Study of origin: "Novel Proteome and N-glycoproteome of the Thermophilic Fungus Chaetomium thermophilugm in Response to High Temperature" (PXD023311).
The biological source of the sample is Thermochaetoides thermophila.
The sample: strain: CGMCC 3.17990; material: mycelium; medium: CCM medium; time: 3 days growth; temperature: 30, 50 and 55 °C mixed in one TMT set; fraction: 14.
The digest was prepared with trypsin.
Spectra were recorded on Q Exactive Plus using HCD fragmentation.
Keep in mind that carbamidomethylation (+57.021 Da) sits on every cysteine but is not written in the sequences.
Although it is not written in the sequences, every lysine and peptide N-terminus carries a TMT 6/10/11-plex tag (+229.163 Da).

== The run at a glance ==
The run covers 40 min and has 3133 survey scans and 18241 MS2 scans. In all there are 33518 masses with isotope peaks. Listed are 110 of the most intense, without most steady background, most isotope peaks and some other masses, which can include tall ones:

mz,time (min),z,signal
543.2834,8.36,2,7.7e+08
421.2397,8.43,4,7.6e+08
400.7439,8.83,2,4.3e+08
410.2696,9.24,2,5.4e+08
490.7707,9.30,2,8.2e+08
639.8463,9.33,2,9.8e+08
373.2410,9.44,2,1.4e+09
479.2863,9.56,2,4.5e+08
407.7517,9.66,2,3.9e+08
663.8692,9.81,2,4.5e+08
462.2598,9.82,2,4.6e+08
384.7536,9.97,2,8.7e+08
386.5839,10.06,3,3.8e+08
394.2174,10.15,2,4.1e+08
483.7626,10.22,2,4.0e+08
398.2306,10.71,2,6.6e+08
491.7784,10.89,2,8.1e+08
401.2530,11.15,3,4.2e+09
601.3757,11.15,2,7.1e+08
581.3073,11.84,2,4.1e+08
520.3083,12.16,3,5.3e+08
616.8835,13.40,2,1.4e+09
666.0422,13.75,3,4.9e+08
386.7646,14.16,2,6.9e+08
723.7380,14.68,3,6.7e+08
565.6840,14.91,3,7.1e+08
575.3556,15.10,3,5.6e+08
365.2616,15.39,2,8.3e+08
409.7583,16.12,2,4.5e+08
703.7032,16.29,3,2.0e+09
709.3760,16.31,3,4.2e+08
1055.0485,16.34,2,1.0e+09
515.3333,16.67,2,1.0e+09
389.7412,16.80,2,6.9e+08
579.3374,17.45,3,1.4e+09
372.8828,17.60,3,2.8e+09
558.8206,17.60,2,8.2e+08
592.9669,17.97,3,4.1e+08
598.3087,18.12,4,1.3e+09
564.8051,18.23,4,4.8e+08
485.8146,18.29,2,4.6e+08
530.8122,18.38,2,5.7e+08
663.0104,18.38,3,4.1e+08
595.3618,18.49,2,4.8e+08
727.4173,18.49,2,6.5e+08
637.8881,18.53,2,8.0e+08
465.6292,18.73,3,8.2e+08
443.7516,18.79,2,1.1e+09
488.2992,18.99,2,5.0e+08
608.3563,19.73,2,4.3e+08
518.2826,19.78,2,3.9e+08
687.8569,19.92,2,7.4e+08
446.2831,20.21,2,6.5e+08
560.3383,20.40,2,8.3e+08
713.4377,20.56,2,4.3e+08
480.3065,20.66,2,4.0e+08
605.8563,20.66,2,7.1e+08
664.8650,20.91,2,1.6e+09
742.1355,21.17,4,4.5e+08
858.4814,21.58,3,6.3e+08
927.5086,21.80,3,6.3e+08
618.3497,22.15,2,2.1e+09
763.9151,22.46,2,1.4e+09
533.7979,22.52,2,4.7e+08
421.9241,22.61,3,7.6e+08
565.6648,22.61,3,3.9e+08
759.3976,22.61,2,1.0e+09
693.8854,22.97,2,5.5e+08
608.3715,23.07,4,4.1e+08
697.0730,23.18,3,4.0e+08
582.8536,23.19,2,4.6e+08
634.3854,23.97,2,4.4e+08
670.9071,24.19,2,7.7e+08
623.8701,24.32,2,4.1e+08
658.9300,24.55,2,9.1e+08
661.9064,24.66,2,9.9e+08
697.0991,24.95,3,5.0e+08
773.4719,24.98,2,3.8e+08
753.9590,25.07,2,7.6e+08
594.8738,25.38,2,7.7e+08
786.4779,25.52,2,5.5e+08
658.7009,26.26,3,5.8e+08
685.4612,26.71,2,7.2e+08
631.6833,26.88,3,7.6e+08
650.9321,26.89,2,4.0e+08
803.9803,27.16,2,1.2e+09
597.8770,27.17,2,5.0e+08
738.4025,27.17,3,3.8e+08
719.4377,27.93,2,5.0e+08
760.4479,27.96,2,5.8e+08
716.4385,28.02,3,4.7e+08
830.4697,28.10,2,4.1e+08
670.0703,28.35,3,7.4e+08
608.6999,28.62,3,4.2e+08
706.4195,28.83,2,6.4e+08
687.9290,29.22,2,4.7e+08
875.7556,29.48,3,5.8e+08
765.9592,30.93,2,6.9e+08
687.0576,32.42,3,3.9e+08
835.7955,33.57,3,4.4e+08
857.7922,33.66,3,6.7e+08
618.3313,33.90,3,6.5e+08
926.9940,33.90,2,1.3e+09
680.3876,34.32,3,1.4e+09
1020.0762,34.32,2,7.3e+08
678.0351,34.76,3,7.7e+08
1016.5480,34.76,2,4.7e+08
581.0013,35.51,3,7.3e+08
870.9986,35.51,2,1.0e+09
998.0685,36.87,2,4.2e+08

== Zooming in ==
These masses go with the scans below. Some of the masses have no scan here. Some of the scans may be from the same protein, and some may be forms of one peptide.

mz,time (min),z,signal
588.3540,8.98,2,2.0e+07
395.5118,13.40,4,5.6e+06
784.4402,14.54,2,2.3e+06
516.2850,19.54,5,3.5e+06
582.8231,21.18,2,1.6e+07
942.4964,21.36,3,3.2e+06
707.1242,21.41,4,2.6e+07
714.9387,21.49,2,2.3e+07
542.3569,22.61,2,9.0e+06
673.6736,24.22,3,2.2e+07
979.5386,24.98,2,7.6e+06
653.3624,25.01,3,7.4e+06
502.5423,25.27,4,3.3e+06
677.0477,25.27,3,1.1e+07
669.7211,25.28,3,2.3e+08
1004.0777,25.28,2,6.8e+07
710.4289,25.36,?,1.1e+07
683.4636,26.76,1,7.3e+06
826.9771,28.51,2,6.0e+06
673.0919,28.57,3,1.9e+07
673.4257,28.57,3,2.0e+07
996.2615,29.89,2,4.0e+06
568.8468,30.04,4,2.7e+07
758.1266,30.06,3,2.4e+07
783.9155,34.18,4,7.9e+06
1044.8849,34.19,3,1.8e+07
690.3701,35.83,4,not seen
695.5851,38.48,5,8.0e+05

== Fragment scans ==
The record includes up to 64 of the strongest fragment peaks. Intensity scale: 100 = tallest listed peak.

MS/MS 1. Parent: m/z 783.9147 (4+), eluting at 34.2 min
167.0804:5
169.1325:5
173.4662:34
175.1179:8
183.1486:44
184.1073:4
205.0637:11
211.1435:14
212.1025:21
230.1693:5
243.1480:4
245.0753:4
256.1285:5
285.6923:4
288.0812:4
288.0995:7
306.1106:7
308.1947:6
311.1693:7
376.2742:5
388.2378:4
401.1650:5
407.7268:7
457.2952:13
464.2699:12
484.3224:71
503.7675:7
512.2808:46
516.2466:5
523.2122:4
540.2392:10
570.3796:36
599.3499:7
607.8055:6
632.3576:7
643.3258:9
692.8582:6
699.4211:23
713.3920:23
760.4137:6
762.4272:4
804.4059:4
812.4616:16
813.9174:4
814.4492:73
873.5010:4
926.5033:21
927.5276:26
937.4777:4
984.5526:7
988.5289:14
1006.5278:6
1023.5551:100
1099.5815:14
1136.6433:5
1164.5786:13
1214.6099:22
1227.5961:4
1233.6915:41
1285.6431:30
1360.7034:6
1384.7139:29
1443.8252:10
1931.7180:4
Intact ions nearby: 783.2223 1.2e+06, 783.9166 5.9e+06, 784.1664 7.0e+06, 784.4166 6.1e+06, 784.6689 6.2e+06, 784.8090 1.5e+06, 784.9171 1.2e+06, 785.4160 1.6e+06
What each peak is:
y1	175.1179
y4	484.3224
y5	599.3499
y6	713.3920
y7	812.4616
y8	926.5033
y9	1023.5551
y9^2+	512.2808
y10	1136.6433
y11	1233.6915
y13	1443.8252
b2	457.2952
b3	570.3796
b4	699.4211
b5	814.4492
b6	927.5276
b7	984.5526
b8	1099.5815
b9	1214.6099
b10	1285.6431
b11	1384.7139
y9-NH3	1006.5278
y9-NH3^2+	503.7675
internal PI-CO	183.1486
internal PN-CO	184.1073
internal M(ox)G	205.0637
internal PI	211.1435
internal PN	212.1025
internal ED	245.0753
internal GTP	256.1285
internal GDD	288.0812
internal M(ox)GT-H2O	288.0995
internal M(ox)GT	306.1106
internal PIP	308.1947
internal PNV	311.1693
internal DLGD	401.1650
internal PNVND	540.2392
tag ion	230.1693
Putative peptide: NLIEDLGDDAVM(ox)GTPIPIPNVNDPVLR, almost certain
From: E3 ubiquitin ligase complex SCF subunit (CTHT_0027110, G0S6W5, Chaetomium thermophilum)

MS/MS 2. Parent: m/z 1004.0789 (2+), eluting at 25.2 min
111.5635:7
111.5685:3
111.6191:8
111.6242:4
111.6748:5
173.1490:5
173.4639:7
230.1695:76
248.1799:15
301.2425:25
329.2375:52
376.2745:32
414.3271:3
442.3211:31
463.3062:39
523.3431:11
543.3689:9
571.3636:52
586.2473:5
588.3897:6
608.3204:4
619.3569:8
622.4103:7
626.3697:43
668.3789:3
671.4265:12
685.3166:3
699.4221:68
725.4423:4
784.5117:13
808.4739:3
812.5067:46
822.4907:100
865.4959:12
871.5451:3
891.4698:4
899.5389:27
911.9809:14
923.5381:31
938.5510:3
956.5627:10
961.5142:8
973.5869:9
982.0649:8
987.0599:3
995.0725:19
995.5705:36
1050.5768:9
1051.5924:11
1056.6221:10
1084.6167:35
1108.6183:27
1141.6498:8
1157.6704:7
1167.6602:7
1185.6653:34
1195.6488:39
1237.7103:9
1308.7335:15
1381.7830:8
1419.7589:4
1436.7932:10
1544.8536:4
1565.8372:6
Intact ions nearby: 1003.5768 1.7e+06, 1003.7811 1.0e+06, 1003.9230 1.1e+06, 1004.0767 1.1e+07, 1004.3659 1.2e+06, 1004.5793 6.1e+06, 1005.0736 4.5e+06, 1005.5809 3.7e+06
What each peak is:
y1	376.2745
y2	463.3062
y3	626.3697
y4	725.4423
y5	822.4907
y6	923.5381
y7	1051.5924
y8	1108.6183
y9	1195.6488
y10	1308.7335
y11	1436.7932
y12	1565.8372
b1	329.2375
b2	442.3211
b3	571.3636
b4	699.4221
b5	812.5067
b6	899.5389
b7	956.5627
b8	1084.6167
b9	1185.6653
b11	1381.7830
b12	1544.8536
y11-NH3	1419.7589
b7-H2O	938.5510
b9-H2O	1167.6602
a1	301.2425
a2	414.3271
a3	543.3689
a4	671.4265
a5	784.5117
a6	871.5451
a8	1056.6221
a9	1157.6704
parent-H2O^2+	995.0725
parent-NH3^2+	995.5705
tag ion	230.1695
Putative peptide: VLEQLSGQTPVYSK, almost certain
From: Large ribosomal subunit protein uL5 (HT_0072970, G0SHQ2, Chaetomium thermophilum)

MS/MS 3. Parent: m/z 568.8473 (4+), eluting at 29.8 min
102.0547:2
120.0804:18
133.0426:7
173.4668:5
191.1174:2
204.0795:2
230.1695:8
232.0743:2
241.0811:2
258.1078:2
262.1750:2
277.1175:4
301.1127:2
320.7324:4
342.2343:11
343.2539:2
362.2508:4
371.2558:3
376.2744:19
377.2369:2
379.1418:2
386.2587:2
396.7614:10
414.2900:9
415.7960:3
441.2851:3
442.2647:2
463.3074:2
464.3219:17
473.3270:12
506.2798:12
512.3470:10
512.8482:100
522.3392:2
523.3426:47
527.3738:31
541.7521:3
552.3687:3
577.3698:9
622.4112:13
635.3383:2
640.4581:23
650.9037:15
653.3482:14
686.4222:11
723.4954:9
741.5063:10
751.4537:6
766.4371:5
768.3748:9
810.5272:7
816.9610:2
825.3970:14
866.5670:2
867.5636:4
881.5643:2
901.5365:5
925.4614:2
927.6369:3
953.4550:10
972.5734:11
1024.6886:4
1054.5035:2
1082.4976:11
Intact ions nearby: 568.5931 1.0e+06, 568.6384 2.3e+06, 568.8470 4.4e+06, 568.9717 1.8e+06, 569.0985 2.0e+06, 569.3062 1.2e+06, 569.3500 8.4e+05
What each peak is:
y1	376.2744
y2	473.3270
y3^2+	415.7960
y4	927.6369
y4^2+	464.3219
y5	1024.6886
y5^2+	512.8482
y5^3+	342.2343
y6^2+	577.3698
y7^2+	650.9037
y8^2+	686.4222
y9^2+	766.4371
y10^2+	816.9610
b1	343.2539
b2	414.2900
b3	527.3738
b4	640.4581
b5	741.5063
b6	901.5365
b7	972.5734
b5-H2O	723.4954
internal CA-CO	204.0795
internal CA	232.0743
internal FE	277.1175
internal CAF	379.1418
internal PPK	552.3687
imm E	102.0547
imm F	120.0804
imm C(cam)	133.0426
tag ion	230.1695
Putative peptide: IAILTCAFEPPKPK, almost certain
From: T-complex protein 1 subunit epsilon (CTHT_0044220, G0S918, Chaetomium thermophilum)

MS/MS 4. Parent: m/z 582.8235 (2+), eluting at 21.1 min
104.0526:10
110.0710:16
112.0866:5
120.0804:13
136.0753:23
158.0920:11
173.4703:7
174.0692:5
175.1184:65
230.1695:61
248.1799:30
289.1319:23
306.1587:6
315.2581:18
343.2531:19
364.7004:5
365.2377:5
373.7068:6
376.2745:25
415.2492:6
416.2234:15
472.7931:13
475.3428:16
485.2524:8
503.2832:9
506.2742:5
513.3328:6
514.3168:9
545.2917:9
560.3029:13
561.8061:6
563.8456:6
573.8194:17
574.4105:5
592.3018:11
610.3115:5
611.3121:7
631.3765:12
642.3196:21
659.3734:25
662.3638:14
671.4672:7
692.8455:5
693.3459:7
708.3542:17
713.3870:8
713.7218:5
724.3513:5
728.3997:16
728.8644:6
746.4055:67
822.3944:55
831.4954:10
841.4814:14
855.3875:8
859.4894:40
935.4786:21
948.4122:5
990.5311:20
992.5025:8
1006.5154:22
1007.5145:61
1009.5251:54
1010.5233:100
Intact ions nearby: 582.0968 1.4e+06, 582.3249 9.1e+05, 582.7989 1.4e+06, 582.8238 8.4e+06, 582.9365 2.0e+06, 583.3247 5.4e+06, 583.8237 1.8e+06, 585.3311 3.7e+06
What each peak is:
y1	175.1184
y2	306.1587
y4	506.2742
y6	662.3638
y7	822.3944
b1	343.2531
b2	503.2832
b3	560.3029
b4	659.3734
b5	746.4055
b6	859.4894
b7	990.5311
y1-NH3	158.0920
y2-NH3	289.1319
b5-H2O	728.3997
b6-H2O	841.4814
a1	315.2581
a4	631.3765
a6	831.4954
parent-H2O^2+	573.8194
imm M	104.0526
imm R-NH3	112.0866
tag ion	230.1695
Putative peptide: ICGVSIMR, almost certain
From: uracil phosphoribosyltransferase (CTHT_0028000, G0S7F9, Chaetomium thermophilum)

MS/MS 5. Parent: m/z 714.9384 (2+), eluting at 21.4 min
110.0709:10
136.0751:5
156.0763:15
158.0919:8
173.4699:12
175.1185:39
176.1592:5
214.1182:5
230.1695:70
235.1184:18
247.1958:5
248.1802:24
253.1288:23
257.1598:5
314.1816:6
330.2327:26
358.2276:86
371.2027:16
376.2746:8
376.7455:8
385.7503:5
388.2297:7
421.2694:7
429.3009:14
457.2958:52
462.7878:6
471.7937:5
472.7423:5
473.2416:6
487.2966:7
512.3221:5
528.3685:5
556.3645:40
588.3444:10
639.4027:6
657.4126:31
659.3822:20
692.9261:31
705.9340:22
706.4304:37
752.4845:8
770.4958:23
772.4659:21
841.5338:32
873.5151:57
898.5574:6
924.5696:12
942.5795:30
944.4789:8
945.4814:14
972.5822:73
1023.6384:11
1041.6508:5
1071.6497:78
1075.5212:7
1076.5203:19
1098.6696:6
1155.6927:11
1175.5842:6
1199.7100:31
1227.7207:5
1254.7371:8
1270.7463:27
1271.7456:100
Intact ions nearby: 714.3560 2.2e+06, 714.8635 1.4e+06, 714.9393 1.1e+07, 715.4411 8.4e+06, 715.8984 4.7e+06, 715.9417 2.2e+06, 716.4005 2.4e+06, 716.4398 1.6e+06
What each peak is:
y1	175.1185
y4	388.2297
y5	487.2966
y6	588.3444
y7	659.3822
y8	772.4659
y9	873.5151
y10	972.5822
y11	1071.6497
b1	358.2276
b2	457.2958
b3	556.3645
b4	657.4126
b5	770.4958
b6	841.5338
b7	942.5795
b8	1041.6508
b9	1098.6696
b10	1155.6927
y1-NH3	158.0919
y2-NH3	257.1598
y3-NH3	314.1816
y4-NH3	371.2027
b4-H2O	639.4027
b5-H2O	752.4845
b7-H2O	924.5696
b8-H2O	1023.6384
a1	330.2327
a2	429.3009
a3	528.3685
parent-H2O^2+	705.9340
parent-NH3^2+	706.4304
internal VGG	214.1182
tag ion	230.1695
Putative peptide: QVVTLATVGGVR, almost certain
From: Phosducin-like protein (CTHT_0014620, G0S1S3, Chaetomium thermophilum)

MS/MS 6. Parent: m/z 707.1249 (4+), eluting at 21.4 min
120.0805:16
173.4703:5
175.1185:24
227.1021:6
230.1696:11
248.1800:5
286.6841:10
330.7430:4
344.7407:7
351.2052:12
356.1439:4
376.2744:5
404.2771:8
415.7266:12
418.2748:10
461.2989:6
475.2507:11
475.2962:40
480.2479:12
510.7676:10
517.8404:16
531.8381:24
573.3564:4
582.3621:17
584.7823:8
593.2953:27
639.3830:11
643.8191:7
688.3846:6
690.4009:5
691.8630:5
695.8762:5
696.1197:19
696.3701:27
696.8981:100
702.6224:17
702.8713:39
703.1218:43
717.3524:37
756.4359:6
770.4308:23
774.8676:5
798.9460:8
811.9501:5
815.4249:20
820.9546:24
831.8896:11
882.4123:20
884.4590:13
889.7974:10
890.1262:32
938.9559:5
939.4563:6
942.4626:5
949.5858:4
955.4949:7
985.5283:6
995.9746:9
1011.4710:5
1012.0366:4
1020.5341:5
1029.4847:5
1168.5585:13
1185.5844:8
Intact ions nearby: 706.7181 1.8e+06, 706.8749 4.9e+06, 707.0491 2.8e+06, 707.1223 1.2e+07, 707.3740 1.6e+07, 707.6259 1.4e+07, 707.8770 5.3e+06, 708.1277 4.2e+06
What each peak is:
y1	175.1185
y4^2+	286.6841
y5^2+	351.2052
y6^2+	415.7266
y7^2+	480.2479
y9	1185.5844
y9^2+	593.2953
y10^2+	643.8191
y11^2+	717.3524
y12^2+	774.8676
y13^2+	831.8896
y14^2+	882.4123
y15^2+	938.9559
y16^2+	995.9746
b2^2+	344.7407
b3^2+	418.2748
b4	949.5858
b4^2+	475.2962
b5^2+	531.8381
b6^2+	582.3621
b7^2+	639.3830
b8^2+	696.8981
b9^2+	770.4308
b10^2+	820.9546
b18^3+	884.4590
y7-NH3	942.4626
y9-NH3	1168.5585
y9-NH3^2+	584.7823
b6-H2O^2+	573.3564
b8-NH3^2+	688.3846
b10-H2O^2+	811.9501
parent-H2O^4+	702.6224
parent-NH3^4+	702.8713
internal PE	227.1021
internal PEE	356.1439
imm F	120.0805
tag ion	230.1696
parent-NH3^4+ M+1	703.1218
y15^2+ M+1	939.4563
Putative peptide: KTFNITNDFTPEEEEQIRR, almost certain
From: E3 ubiquitin ligase complex SCF subunit (CTHT_0027110, G0S6W5, Chaetomium thermophilum)

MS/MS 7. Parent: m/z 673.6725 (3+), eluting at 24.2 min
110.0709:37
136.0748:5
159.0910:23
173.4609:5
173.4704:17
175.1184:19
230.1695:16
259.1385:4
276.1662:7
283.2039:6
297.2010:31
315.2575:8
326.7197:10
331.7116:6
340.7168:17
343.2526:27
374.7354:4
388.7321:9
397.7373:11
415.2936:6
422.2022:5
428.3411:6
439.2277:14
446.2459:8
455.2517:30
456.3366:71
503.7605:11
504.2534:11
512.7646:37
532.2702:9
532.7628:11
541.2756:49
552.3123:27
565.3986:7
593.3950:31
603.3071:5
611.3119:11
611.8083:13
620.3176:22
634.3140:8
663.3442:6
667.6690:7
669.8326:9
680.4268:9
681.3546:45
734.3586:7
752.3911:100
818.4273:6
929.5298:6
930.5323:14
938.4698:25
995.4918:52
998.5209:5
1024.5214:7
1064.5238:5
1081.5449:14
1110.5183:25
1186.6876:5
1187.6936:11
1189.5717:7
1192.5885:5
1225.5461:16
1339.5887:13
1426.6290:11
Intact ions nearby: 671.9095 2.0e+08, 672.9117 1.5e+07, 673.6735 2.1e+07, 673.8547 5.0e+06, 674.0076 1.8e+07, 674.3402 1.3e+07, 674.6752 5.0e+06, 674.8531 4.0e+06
What each peak is:
y1	175.1184
y2	276.1662
y3	439.2277
y4	552.3123
y5	681.3546
y6	752.3911
y7	938.4698
y8	995.4918
y9	1110.5183
y10	1225.5461
y11	1339.5887
y12	1426.6290
b1	343.2526
b2	456.3366
b3	593.3950
b3^2+	297.2010
b4	680.4268
b4^2+	340.7168
b5^2+	397.7373
b6^2+	455.2517
b7	1024.5214
b7^2+	512.7646
b8	1081.5449
b8^2+	541.2756
b9^2+	634.3140
b10^2+	669.8326
b11^2+	734.3586
y2-NH3	259.1385
y3-NH3	422.2022
y5-H2O	663.3442
b4-H2O^2+	331.7116
b5-H2O^2+	388.7321
b6-H2O^2+	446.2459
b7-H2O^2+	503.7605
b7-NH3^2+	504.2534
b8-NH3	1064.5238
b8-H2O^2+	532.2702
b8-NH3^2+	532.7628
a1	315.2575
a2	428.3411
a3	565.3986
parent-H2O^3+	667.6690
imm H	110.0709
imm Y	136.0748
imm W	159.0910
tag ion	230.1695
Putative peptide: IIHSNDDGWAELYTR, almost certain
From: Acid phosphatase-like protein (CTHT_0072020, G0SFT1, Chaetomium thermophilum)

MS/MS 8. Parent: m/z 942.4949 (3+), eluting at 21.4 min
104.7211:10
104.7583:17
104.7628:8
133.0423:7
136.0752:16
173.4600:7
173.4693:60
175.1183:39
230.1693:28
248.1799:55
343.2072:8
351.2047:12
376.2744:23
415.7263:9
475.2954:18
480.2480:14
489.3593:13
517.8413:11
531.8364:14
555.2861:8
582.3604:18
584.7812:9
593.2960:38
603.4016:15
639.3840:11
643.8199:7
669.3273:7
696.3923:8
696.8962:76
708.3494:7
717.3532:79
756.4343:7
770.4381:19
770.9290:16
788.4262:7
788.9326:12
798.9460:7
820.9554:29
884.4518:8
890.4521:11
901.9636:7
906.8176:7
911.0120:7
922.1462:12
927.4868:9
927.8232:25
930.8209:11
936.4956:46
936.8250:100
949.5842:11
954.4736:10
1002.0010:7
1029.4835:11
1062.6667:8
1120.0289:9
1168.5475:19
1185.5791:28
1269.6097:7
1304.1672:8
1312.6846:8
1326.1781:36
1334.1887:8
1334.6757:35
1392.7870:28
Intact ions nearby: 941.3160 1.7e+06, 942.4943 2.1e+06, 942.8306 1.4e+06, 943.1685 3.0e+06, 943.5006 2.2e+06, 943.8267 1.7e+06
Same neutral mass as scan 6, in a different charge state and at about the same time. Shared peaks include that scan's y1, y5^2+, y6^2+, y7^2+, y9, y9^2+, y10^2+ and y11^2+.
What each peak is:
y1	175.1183
y5^2+	351.2047
y6^2+	415.7263
y7^2+	480.2480
y9	1185.5791
y9^2+	593.2960
y10^2+	643.8199
y11^2+	717.3532
y18^2+	1120.0289
b4	949.5842
b4^2+	475.2954
b5	1062.6667
b5^2+	531.8364
b6^2+	582.3604
b7^2+	639.3840
b8	1392.7870
b8^2+	696.8962
b9^2+	770.4381
b10^2+	820.9554
b18^2+	1326.1781
y9-NH3	1168.5475
y9-NH3^2+	584.7812
y10-NH3	1269.6097
y11-H2O^2+	708.3494
parent-H2O^3+	936.4956
parent-NH3^3+	936.8250
tag ion	230.1693
Putative peptide: KTFNITNDFTPEEEEQIRR, almost certain
From: E3 ubiquitin ligase complex SCF subunit (CTHT_0027110, G0S6W5, Chaetomium thermophilum)

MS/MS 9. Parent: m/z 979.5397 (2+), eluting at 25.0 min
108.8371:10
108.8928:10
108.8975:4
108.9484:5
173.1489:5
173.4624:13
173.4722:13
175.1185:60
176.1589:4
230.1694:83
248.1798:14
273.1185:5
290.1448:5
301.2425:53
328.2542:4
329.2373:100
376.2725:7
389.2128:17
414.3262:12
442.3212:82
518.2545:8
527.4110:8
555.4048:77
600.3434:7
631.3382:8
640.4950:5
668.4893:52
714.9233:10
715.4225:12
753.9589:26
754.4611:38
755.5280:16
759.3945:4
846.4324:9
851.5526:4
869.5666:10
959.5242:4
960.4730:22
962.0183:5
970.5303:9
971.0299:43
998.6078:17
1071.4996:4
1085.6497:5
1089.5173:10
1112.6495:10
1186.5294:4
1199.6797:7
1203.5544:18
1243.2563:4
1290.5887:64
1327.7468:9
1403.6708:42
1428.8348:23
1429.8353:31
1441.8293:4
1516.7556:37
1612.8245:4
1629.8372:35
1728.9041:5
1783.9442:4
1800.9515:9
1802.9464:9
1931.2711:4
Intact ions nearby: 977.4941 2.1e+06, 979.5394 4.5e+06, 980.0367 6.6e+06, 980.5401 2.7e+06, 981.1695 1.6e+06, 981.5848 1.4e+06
What each peak is:
y1	175.1185
y2	290.1448
y3	389.2128
y4	518.2545
y5	631.3382
y6	759.3945
y7	846.4324
y8	960.4730
y9	1089.5173
y10	1203.5544
y11	1290.5887
y12	1403.6708
y13	1516.7556
y14	1629.8372
b1	329.2373
b2	442.3212
b3	555.4048
b4	668.4893
b5	755.5280
b6	869.5666
b7	998.6078
b8	1112.6495
b9	1199.6797
b10	1327.7468
b14	1783.9442
y2-NH3	273.1185
y9-H2O	1071.4996
y10-NH3	1186.5294
y14-NH3	1612.8245
b6-H2O	851.5526
a1	301.2425
a2	414.3262
a3	527.4110
a4	640.4950
parent-H2O^2+	970.5303
parent-NH3^2+	971.0299
tag ion	230.1694
Putative peptide: VILLSNENSQIEVDR, almost certain
From: E3 ubiquitin ligase complex SCF subunit (CTHT_0027110, G0S6W5, Chaetomium thermophilum)

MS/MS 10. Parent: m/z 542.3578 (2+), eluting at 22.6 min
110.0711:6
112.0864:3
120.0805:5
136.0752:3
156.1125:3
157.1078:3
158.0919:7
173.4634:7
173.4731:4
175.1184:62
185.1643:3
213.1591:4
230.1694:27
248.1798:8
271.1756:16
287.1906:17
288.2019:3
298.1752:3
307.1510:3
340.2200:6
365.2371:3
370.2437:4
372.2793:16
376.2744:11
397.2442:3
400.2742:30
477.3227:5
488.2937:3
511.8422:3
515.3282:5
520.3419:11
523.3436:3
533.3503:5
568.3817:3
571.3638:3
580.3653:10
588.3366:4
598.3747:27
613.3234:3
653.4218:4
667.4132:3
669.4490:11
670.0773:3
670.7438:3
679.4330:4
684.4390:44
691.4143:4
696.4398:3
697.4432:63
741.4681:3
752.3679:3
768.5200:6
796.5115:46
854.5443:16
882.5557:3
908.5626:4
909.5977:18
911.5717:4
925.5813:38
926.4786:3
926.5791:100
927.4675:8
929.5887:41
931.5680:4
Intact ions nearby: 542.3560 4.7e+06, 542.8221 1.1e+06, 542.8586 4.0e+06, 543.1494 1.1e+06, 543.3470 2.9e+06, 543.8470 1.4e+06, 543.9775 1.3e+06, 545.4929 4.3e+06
What each peak is:
y1	175.1184
y2	288.2019
y6	684.4390
b1	287.1906
b2	400.2742
b4	598.3747
b5	697.4432
b6	796.5115
b7	909.5977
y1-H2O	157.1078
y1-NH3	158.0919
y2-NH3	271.1756
y3-NH3	370.2437
y6-NH3	667.4132
b4-H2O	580.3653
b5-H2O	679.4330
a2	372.2793
a5	669.4490
a6	768.5200
parent-H2O^2+	533.3503
internal VL-CO	185.1643
internal VL	213.1591
internal PTV	298.1752
internal PTVV	397.2442
imm R-NH3	112.0864
tag ion	230.1694
Putative peptide: GLPTVVLR, almost certain
From: NAD-dependent epimerase/dehydratase domain-containing protein (CTHT_0003780, G0RZQ3, Chaetomium thermophilum)
Likely interfering peptide: LIDAVVAR (2+), giving y5 515.3282, b3 571.3638, b5 741.4681, b7 911.5717

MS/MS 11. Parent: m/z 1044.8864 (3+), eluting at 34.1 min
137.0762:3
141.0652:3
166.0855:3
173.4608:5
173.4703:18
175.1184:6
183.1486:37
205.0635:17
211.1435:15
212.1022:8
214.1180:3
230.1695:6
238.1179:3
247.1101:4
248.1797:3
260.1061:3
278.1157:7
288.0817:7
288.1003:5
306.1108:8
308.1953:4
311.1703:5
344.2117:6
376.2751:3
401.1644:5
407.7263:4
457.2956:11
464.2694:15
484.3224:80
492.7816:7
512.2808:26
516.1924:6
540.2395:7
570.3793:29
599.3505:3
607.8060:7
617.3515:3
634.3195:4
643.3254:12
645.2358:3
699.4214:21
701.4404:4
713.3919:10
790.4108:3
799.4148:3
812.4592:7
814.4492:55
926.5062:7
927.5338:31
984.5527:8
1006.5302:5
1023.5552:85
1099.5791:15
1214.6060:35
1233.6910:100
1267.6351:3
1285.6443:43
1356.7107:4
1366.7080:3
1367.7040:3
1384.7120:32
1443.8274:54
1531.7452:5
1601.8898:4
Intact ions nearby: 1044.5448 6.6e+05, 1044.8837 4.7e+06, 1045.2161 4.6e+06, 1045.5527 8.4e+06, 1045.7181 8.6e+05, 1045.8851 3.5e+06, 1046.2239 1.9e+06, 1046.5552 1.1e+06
Same neutral mass as scan 1, at another charge and at about the same time. The peaks in common include that scan's y5, y6, y7, y8, y9, y9^2+, y11 and y13.
What each peak is:
y1	175.1184
y4	484.3224
y5	599.3505
y6	713.3919
y7	812.4592
y8	926.5062
y9	1023.5552
y9^2+	512.2808
y11	1233.6910
y11^2+	617.3515
y13	1443.8274
y15	1601.8898
b1	344.2117
b2	457.2956
b3	570.3793
b4	699.4214
b5	814.4492
b6	927.5338
b7	984.5527
b8	1099.5791
b9	1214.6060
b10	1285.6443
b11	1384.7120
b12	1531.7452
y9-NH3	1006.5302
b10-H2O	1267.6351
b11-H2O	1366.7080
a11	1356.7107
internal PI-CO	183.1486
internal M(ox)G	205.0635
internal PI	211.1435
internal PN	212.1022
internal NV	214.1180
internal VM(ox)	247.1101
internal GDD	288.0817
internal M(ox)GT-H2O	288.1003
internal M(ox)GT	306.1108
internal PIP	308.1953
internal PNV	311.1703
internal DLGD	401.1644
internal PNVND	540.2395
tag ion	230.1695
b11-H2O M+1	1367.7040
Putative peptide: NLIEDLGDDAVM(ox)GTPIPIPNVNDPVLR, almost certain
From: E3 ubiquitin ligase complex SCF subunit (CTHT_0027110, G0S6W5, Chaetomium thermophilum)

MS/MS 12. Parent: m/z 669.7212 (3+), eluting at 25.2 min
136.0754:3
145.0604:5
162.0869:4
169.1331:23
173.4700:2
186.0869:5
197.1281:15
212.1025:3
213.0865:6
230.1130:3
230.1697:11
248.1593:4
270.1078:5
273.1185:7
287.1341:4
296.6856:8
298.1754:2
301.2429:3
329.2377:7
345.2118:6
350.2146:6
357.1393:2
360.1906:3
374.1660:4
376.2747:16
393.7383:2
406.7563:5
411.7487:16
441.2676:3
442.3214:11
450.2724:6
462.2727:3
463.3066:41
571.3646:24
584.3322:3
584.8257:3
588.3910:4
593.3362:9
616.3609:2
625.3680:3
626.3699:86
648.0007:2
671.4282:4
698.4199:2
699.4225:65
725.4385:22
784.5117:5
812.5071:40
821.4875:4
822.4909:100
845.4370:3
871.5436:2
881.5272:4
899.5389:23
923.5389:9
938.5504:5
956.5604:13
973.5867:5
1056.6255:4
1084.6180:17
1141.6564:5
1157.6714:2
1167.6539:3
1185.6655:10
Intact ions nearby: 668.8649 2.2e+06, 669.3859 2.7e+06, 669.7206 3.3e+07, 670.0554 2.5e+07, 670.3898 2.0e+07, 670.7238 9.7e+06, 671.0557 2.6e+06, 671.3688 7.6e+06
Same neutral mass as scan 2, at another charge and at about the same time. Recurring here: that scan's b8, b9, y1, y2, y3, y4, y5 and y6.
What each peak is:
y1	376.2747
y2	463.3066
y3	626.3699
y4	725.4385
y5	822.4909
y5^2+	411.7487
y6	923.5389
y6^2+	462.2727
b1	329.2377
b2	442.3214
b3	571.3646
b4	699.4225
b5	812.5071
b6	899.5389
b7	956.5604
b8	1084.6180
b9	1185.6655
b6-H2O	881.5272
b7-H2O	938.5504
b9-H2O	1167.6539
a1	301.2429
a4	671.4282
a5	784.5117
a6	871.5436
a8	1056.6255
a9	1157.6714
internal SG	145.0604
internal PV-CO	169.1331
internal GQ	186.0869
internal PV	197.1281
internal QT-H2O	212.1025
internal QT	230.1130
internal SGQ	273.1185
internal GQT	287.1341
internal TPV	298.1754
internal PVY	360.1906
internal SGQT	374.1660
imm Y	136.0754
tag ion	230.1697
Putative peptide: VLEQLSGQTPVYSK, almost certain
From: Large ribosomal subunit protein uL5 (HT_0072970, G0SHQ2, Chaetomium thermophilum)

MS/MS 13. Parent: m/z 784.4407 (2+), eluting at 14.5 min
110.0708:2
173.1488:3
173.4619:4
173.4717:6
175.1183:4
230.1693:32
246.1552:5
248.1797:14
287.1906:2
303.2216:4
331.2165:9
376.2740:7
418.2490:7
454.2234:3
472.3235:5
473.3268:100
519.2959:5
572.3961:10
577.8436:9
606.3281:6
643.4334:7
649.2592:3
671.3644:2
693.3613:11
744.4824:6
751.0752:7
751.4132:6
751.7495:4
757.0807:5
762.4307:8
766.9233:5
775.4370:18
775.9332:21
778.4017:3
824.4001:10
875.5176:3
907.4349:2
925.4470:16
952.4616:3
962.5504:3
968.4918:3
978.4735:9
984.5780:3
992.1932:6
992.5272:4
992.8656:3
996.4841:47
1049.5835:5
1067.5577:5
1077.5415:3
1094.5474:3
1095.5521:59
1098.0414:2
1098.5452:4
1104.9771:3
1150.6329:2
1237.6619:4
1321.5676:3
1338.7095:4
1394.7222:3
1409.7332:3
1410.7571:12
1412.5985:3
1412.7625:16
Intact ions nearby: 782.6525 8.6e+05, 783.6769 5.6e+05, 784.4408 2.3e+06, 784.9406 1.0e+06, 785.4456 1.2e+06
What each peak is:
y1	376.2740
y2	473.3268
y3	572.3961
y4	643.4334
y5	744.4824
y6	875.5176
y7	962.5504
y8	1049.5835
y9	1150.6329
y10	1237.6619
b1	331.2165
b2	418.2490
b3	519.2959
b4	606.3281
b5	693.3613
b6	824.4001
b7	925.4470
b8	996.4841
b9	1095.5521
b7-H2O	907.4349
b8-H2O	978.4735
b9-H2O	1077.5415
a1	303.2216
a8	968.4918
a9	1067.5577
parent-H2O^2+	775.4370
parent-NH3^2+	775.9332
tag ion	230.1693
Putative peptide: TSTSSMTAVPK, almost certain
From: 26S proteasome regulatory subunit RPN1 (CTHT_0033320, G0S5K9, Chaetomium thermophilum)

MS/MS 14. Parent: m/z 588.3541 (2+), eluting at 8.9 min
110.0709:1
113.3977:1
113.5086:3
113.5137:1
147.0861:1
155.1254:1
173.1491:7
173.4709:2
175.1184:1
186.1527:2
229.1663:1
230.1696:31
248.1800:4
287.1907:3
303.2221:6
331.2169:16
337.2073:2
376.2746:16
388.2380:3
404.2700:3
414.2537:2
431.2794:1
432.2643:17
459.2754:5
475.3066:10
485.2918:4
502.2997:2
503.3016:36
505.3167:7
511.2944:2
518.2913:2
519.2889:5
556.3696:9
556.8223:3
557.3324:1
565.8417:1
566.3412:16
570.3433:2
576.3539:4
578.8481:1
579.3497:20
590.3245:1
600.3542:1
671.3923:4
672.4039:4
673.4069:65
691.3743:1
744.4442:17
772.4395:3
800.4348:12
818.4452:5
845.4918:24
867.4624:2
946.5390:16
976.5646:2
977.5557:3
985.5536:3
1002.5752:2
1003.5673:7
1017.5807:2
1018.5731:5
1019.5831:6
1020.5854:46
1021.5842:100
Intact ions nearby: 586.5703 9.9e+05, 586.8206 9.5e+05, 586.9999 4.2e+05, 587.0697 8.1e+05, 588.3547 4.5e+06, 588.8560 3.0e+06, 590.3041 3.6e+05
What each peak is:
y1	376.2746
y2	505.3167
y3	576.3539
y4	673.4069
y4^2+	337.2073
y5	744.4442
y6	845.4918
b1	331.2169
b2	432.2643
b3	503.3016
b4	600.3542
b5	671.3923
b6	800.4348
b2-H2O	414.2537
b3-H2O	485.2918
a1	303.2221
a2	404.2700
a3	475.3066
a6	772.4395
parent-H2O^2+	579.3497
tag ion	230.1696
Putative peptide: TTAPAEK, almost certain
From: Acid phosphatase-like protein (CTHT_0072020, G0SFT1, Chaetomium thermophilum)

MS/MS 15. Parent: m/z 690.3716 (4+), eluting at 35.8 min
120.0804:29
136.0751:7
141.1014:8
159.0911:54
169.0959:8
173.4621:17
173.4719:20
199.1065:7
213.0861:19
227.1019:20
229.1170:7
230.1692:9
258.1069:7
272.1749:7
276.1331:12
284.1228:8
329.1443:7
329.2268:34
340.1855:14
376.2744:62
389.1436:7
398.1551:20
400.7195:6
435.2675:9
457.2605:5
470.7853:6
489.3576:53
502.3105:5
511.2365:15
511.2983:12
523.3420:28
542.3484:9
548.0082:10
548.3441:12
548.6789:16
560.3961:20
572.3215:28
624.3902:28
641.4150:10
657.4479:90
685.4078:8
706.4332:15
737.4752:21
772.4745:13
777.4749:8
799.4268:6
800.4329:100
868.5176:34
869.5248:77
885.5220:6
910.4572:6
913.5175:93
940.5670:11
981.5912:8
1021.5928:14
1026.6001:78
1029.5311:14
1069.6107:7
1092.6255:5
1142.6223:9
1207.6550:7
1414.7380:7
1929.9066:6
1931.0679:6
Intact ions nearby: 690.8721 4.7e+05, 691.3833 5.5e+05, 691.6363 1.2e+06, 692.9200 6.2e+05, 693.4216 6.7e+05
What each peak is:
y1	376.2744
y2	489.3576
y3	560.3961
y4	657.4479
y4^2+	329.2268
y5	772.4745
y6	869.5248
y6^2+	435.2675
y7	940.5670
y7^2+	470.7853
y8	1069.6107
b3	572.3215
b4	685.4078
b5	800.4329
b6	913.5175
b7	1026.6001
b10	1414.7380
a6	885.5220
internal AP-CO	141.1014
internal AP	169.0959
internal PD	213.0861
internal DI	229.1170
internal QE	258.1069
internal FQ	276.1331
internal APD	284.1228
internal QEA	329.1443
internal WSD	389.1436
imm F	120.0804
imm W	159.0911
tag ion	230.1692
Putative peptide: LNDIDLIWSDFQEAPDPALK, almost certain
From: 26S proteasome regulatory subunit RPN1 (CTHT_0033320, G0S5K9, Chaetomium thermophilum)

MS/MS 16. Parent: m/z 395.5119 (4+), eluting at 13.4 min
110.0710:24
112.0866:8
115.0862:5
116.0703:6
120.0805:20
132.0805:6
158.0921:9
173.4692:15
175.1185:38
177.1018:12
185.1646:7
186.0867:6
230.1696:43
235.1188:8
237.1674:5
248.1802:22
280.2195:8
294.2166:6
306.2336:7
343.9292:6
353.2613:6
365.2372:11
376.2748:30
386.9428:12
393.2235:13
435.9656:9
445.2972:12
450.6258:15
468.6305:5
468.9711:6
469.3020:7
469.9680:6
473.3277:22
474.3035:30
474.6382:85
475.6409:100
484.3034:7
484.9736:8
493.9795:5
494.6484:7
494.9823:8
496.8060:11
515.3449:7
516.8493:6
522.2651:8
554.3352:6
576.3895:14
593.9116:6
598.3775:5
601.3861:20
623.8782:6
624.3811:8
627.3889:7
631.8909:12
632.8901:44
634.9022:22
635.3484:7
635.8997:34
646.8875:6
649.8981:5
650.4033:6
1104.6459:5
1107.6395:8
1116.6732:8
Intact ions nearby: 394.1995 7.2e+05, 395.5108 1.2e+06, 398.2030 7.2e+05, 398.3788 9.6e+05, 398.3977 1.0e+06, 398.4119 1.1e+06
What each peak is:
y1	175.1185
y3	393.2235
y4	522.2651
y5	635.3484
y6^2+	496.8060
b1^2+	294.2166
b3^3+	353.2613
b4^2+	593.9116
b5^3+	445.2972
b6^3+	468.9711
y1-NH3	158.0921
imm R-NH3	112.0866
imm F	120.0805
tag ion	230.1696
b6^3+ M+1	469.3020
Putative peptide: KKLEFAR, highly likely
From: Putative pre-mRNA splicing factor (CTHT_0011550, G0S0X2, Chaetomium thermophilum)

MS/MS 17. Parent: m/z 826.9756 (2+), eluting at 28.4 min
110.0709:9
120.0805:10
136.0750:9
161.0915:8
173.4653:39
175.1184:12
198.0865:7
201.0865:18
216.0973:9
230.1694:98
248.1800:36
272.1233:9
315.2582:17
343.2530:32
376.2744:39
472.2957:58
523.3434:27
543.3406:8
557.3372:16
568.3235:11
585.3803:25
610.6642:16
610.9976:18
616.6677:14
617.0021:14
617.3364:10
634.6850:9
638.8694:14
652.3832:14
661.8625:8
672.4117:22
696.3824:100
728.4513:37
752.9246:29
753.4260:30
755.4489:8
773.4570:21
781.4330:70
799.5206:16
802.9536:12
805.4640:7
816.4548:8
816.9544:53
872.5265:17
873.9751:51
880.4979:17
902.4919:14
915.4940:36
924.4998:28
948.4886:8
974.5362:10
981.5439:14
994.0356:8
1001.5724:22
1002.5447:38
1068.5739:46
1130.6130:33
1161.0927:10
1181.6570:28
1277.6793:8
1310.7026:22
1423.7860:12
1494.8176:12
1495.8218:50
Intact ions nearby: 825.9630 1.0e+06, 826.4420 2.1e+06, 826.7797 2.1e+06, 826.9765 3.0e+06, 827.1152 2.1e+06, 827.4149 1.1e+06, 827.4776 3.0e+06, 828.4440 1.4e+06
What each peak is:
y1	376.2744
y2	523.3434
y3	652.3832
y4	781.4330
y5	880.4979
y6	981.5439
y7	1068.5739
y8	1181.6570
y9	1310.7026
b1	343.2530
b2	472.2957
b3	585.3803
b4	672.4117
b5	773.4570
b6	872.5265
b7	1001.5724
b8	1130.6130
b9	1277.6793
b5-H2O	755.4489
a1	315.2582
imm F	120.0805
tag ion	230.1694
Putative peptide: LEISTVEEFK, almost certain
From: T-complex protein 1 subunit epsilon (CTHT_0044220, G0S918, Chaetomium thermophilum)

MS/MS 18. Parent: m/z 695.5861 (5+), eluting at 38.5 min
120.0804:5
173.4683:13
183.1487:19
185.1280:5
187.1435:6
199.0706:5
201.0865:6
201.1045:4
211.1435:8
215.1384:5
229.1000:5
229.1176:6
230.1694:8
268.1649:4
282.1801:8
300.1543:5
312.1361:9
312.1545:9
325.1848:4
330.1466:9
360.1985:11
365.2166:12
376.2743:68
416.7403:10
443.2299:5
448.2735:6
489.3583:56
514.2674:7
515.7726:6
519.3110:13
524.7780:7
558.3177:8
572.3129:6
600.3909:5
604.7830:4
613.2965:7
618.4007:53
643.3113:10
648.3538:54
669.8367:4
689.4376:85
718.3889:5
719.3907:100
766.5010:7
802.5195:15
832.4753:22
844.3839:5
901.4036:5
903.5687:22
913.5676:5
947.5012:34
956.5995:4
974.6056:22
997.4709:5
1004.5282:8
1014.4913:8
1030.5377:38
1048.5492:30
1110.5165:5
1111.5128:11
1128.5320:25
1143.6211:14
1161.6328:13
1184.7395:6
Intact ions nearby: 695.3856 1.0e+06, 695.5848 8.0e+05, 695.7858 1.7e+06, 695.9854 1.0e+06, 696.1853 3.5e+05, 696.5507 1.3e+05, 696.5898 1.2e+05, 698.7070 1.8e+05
What each peak is:
y1	376.2743
y2	489.3583
y3	618.4007
y4	689.4376
y5	802.5195
y6	903.5687
y7	974.6056
y9	1184.7395
b2	448.2735
b3	519.3110
b4	648.3538
b5	719.3907
b6	832.4753
b7	947.5012
b8	1048.5492
b9	1161.6328
y3-H2O	600.3909
y7-H2O	956.5995
b8-H2O	1030.5377
b9-H2O	1143.6211
internal IP-CO	183.1487
internal AL	185.1280
internal TI-CO	187.1435
internal AE	201.0865
internal PM-CO	201.1045
internal IP	211.1435
internal TI	215.1384
internal PM	229.1000
internal LD	229.1176
internal PIA	282.1801
internal ALD	300.1543
internal PMT-H2O	312.1361
internal LNP	325.1848
internal PMT	330.1466
internal TIPM	443.2299
internal PMTLA	514.2674
internal PMTLAE	643.3113
imm F	120.0804
tag ion	230.1694
Putative peptide: AFAEALDTIPMTLAENSGLNPIATLAEIK with an M+1 precursor, highly likely
From: T-complex protein 1 subunit epsilon (CTHT_0044220, G0S918, Chaetomium thermophilum)

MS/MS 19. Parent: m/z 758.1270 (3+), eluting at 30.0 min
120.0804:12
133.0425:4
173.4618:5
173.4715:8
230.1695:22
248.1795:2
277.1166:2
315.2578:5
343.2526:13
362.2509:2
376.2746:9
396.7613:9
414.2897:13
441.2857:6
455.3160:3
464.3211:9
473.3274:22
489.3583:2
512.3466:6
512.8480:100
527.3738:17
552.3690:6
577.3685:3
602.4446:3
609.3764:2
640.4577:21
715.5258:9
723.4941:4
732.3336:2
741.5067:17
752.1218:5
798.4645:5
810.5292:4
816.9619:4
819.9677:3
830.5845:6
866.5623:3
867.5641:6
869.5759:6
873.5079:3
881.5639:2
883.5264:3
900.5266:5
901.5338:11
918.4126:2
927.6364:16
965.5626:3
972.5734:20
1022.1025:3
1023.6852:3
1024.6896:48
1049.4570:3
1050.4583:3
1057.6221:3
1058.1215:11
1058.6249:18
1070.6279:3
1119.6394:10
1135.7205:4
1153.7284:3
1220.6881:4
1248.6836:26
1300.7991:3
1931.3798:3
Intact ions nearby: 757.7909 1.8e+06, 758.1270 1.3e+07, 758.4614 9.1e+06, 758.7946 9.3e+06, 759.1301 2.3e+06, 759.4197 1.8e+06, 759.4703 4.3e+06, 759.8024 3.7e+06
Same neutral mass as scan 3, at another charge and at about the same time. The peaks in common include that scan's y1, y2, y4, y4^2+, y5, y5^2+, y6^2+ and y10^2+.
What each peak is:
y1	376.2746
y2	473.3274
y3	830.5845
y4	927.6364
y4^2+	464.3211
y5	1024.6896
y5^2+	512.8480
y6	1153.7284
y6^2+	577.3685
y7	1300.7991
y10^2+	816.9619
y11^2+	873.5079
y13^2+	965.5626
b1	343.2526
b2	414.2897
b3	527.3738
b4	640.4577
b5	741.5067
b6	901.5338
b7	972.5734
b8	1119.6394
b9	1248.6836
b12^2+	900.5266
y2-H2O	455.3160
y6-H2O	1135.7205
b5-H2O	723.4941
b6-H2O	883.5264
a1	315.2578
a9	1220.6881
parent-H2O^3+	752.1218
internal FE	277.1166
internal PPK	552.3690
imm F	120.0804
imm C(cam)	133.0425
tag ion	230.1695
Putative peptide: IAILTCAFEPPKPK, almost certain
From: T-complex protein 1 subunit epsilon (CTHT_0044220, G0S918, Chaetomium thermophilum)

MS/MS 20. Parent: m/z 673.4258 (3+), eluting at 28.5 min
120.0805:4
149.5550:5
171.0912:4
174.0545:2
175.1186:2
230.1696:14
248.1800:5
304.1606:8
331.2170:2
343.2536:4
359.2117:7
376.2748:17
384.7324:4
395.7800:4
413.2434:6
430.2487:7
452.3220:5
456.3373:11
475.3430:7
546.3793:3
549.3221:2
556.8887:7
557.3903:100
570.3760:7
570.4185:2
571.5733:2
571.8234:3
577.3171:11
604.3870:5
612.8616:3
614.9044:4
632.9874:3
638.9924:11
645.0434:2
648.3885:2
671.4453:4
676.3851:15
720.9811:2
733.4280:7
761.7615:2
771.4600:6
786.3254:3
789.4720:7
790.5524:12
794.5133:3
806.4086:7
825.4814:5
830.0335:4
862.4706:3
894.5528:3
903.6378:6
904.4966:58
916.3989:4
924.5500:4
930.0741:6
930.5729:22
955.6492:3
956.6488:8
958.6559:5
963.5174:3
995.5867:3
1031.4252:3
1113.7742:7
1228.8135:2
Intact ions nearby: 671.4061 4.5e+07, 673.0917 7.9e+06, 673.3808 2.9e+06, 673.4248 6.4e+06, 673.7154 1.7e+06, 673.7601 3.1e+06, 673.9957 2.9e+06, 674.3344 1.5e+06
What each peak is:
y1	376.2748
y3	790.5524
y3^2+	395.7800
y4	903.6378
y4^2+	452.3220
y6	1113.7742
y6^2+	557.3903
y7^2+	614.9044
y8^2+	671.4453
y9^2+	720.9811
y10^2+	794.5133
y11^2+	830.0335
b1	359.2117
b2	430.2487
b3	577.3171
b4	676.3851
b5	789.4720
b6	904.4966
b5-H2O	771.4600
a1	331.2170
a3	549.3221
a4	648.3885
imm F	120.0805
tag ion	230.1696
Putative peptide: EAFVIDPLIGKK with an M+1 precursor, almost certain
From: T-complex protein 1 subunit epsilon (CTHT_0044220, G0S918, Chaetomium thermophilum)

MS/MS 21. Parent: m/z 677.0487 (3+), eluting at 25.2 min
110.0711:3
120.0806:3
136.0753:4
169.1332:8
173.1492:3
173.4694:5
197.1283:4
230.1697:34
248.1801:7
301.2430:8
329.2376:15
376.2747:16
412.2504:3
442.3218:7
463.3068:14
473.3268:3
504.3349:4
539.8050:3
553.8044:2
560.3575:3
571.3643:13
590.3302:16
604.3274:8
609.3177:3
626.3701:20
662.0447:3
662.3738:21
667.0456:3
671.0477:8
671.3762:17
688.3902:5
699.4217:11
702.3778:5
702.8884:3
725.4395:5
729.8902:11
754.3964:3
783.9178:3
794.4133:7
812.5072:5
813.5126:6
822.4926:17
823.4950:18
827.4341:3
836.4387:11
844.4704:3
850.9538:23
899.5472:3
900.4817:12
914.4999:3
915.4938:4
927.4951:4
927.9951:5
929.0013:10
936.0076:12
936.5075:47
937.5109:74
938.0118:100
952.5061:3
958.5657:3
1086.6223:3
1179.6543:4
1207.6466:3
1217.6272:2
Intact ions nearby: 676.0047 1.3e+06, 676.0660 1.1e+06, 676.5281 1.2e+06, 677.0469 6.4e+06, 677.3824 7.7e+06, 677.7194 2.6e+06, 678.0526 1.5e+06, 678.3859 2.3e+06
What each peak is: no assignments
Putative peptide: unidentified

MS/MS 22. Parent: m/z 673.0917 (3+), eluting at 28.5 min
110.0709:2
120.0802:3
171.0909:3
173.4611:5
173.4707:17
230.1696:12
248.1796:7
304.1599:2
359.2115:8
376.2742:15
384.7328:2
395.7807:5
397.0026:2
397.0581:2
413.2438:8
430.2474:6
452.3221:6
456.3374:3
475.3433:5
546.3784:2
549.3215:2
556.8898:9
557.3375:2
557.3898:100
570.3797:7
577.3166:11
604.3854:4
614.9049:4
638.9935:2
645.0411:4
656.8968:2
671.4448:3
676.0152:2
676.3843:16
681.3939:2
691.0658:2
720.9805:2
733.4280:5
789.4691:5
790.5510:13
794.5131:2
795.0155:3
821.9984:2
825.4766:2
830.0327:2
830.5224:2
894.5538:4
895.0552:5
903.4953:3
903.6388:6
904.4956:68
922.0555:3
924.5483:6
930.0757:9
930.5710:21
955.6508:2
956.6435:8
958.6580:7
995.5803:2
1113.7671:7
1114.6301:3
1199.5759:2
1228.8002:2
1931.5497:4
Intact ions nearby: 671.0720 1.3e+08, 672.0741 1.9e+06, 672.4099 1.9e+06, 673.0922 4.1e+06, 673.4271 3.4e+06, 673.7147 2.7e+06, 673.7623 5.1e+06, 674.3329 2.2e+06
What each peak is:
y1	376.2742
y3	790.5510
y3^2+	395.7807
y4	903.6388
y4^2+	452.3221
y6	1113.7671
y6^2+	557.3898
y7	1228.8002
y7^2+	614.9049
y8^2+	671.4448
y9^2+	720.9805
y10^2+	794.5131
y11^2+	830.0327
b1	359.2115
b2	430.2474
b3	577.3166
b4	676.3843
b5	789.4691
b6	904.4956
b8	1114.6301
a3	549.3215
imm F	120.0802
tag ion	230.1696
y10^2+ M+1	795.0155
Putative peptide: EAFVIDPLIGKK, almost certain
From: T-complex protein 1 subunit epsilon (CTHT_0044220, G0S918, Chaetomium thermophilum)

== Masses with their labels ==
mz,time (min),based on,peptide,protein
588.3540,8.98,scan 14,TTAPAEK,Acid phosphatase-like protein (G0SFT1)
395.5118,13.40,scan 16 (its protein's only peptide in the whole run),KKLEFAR,Putative pre-mRNA splicing factor (G0S0X2) (rests on one peptide)
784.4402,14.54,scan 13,TSTSSMTAVPK,26S proteasome regulatory subunit RPN1 (G0S5K9)
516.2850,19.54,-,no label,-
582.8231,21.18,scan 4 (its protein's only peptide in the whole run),ICGVSIMR,uracil phosphoribosyltransferase (G0S7F9) (rests on one peptide)
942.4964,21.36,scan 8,KTFNITNDFTPEEEEQIRR,E3 ubiquitin ligase complex SCF subunit (G0S6W5)
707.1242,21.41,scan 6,KTFNITNDFTPEEEEQIRR,E3 ubiquitin ligase complex SCF subunit (G0S6W5)
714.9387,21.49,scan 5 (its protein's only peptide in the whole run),QVVTLATVGGVR,Phosducin-like protein (G0S1S3) (rests on one peptide)
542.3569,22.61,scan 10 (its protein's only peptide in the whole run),GLPTVVLR,NAD-dependent epimerase/dehydratase domain-containing protein (G0RZQ3) (rests on one peptide)
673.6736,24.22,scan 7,IIHSNDDGWAELYTR,Acid phosphatase-like protein (G0SFT1)
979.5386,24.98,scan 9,VILLSNENSQIEVDR,E3 ubiquitin ligase complex SCF subunit (G0S6W5)
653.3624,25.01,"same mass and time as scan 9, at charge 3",VILLSNENSQIEVDR,E3 ubiquitin ligase complex SCF subunit (G0S6W5)
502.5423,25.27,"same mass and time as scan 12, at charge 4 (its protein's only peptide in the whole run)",VLEQLSGQTPVYSK,HT_0072970 (rests on one peptide)
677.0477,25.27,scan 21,no label,-
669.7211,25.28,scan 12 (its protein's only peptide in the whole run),VLEQLSGQTPVYSK,HT_0072970 (rests on one peptide)
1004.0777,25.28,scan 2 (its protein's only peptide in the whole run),VLEQLSGQTPVYSK,HT_0072970 (rests on one peptide)
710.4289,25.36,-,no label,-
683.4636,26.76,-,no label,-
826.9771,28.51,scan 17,LEISTVEEFK,T-complex protein 1 subunit epsilon (G0S918)
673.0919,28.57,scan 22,EAFVIDPLIGKK,T-complex protein 1 subunit epsilon (G0S918)
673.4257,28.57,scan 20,EAFVIDPLIGKK with an M+1 precursor,T-complex protein 1 subunit epsilon (G0S918)
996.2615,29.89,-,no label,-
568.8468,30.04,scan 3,IAILTCAFEPPKPK,T-complex protein 1 subunit epsilon (G0S918)
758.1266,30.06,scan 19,IAILTCAFEPPKPK,T-complex protein 1 subunit epsilon (G0S918)
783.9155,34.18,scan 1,NLIEDLGDDAVM(ox)GTPIPIPNVNDPVLR,E3 ubiquitin ligase complex SCF subunit (G0S6W5)
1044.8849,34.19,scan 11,NLIEDLGDDAVM(ox)GTPIPIPNVNDPVLR,E3 ubiquitin ligase complex SCF subunit (G0S6W5)
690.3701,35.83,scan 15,LNDIDLIWSDFQEAPDPALK,26S proteasome regulatory subunit RPN1 (G0S5K9)
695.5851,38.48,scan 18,AFAEALDTIPMTLAENSGLNPIATLAEIK with an M+1 precursor,T-complex protein 1 subunit epsilon (G0S918)

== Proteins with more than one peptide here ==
- Scans 1, 6, 8, 9 and 11: 3 peptides of E3 ubiquitin ligase complex SCF subunit (CTHT_0027110, G0S6W5, Chaetomium thermophilum). These scans cover residues 9-23, 34-60 and 142-160 of its 168 residues.
- Scans 3, 17, 18, 19, 20 and 22: 4 peptides of T-complex protein 1 subunit epsilon (CTHT_0044220, G0S918, Chaetomium thermophilum). These scans cover residues 254-267, 272-281, 456-484 and 511-522 of its 551 residues.
- Scans 7 and 14: 2 peptides of Acid phosphatase-like protein (CTHT_0072020, G0SFT1, Chaetomium thermophilum). These scans cover residues 420-434 and 676-682 of its 698 residues.
- Scans 13 and 15: 2 peptides of 26S proteasome regulatory subunit RPN1 (CTHT_0033320, G0S5K9, Chaetomium thermophilum). These scans cover residues 88-98 and 277-296 of its 902 residues.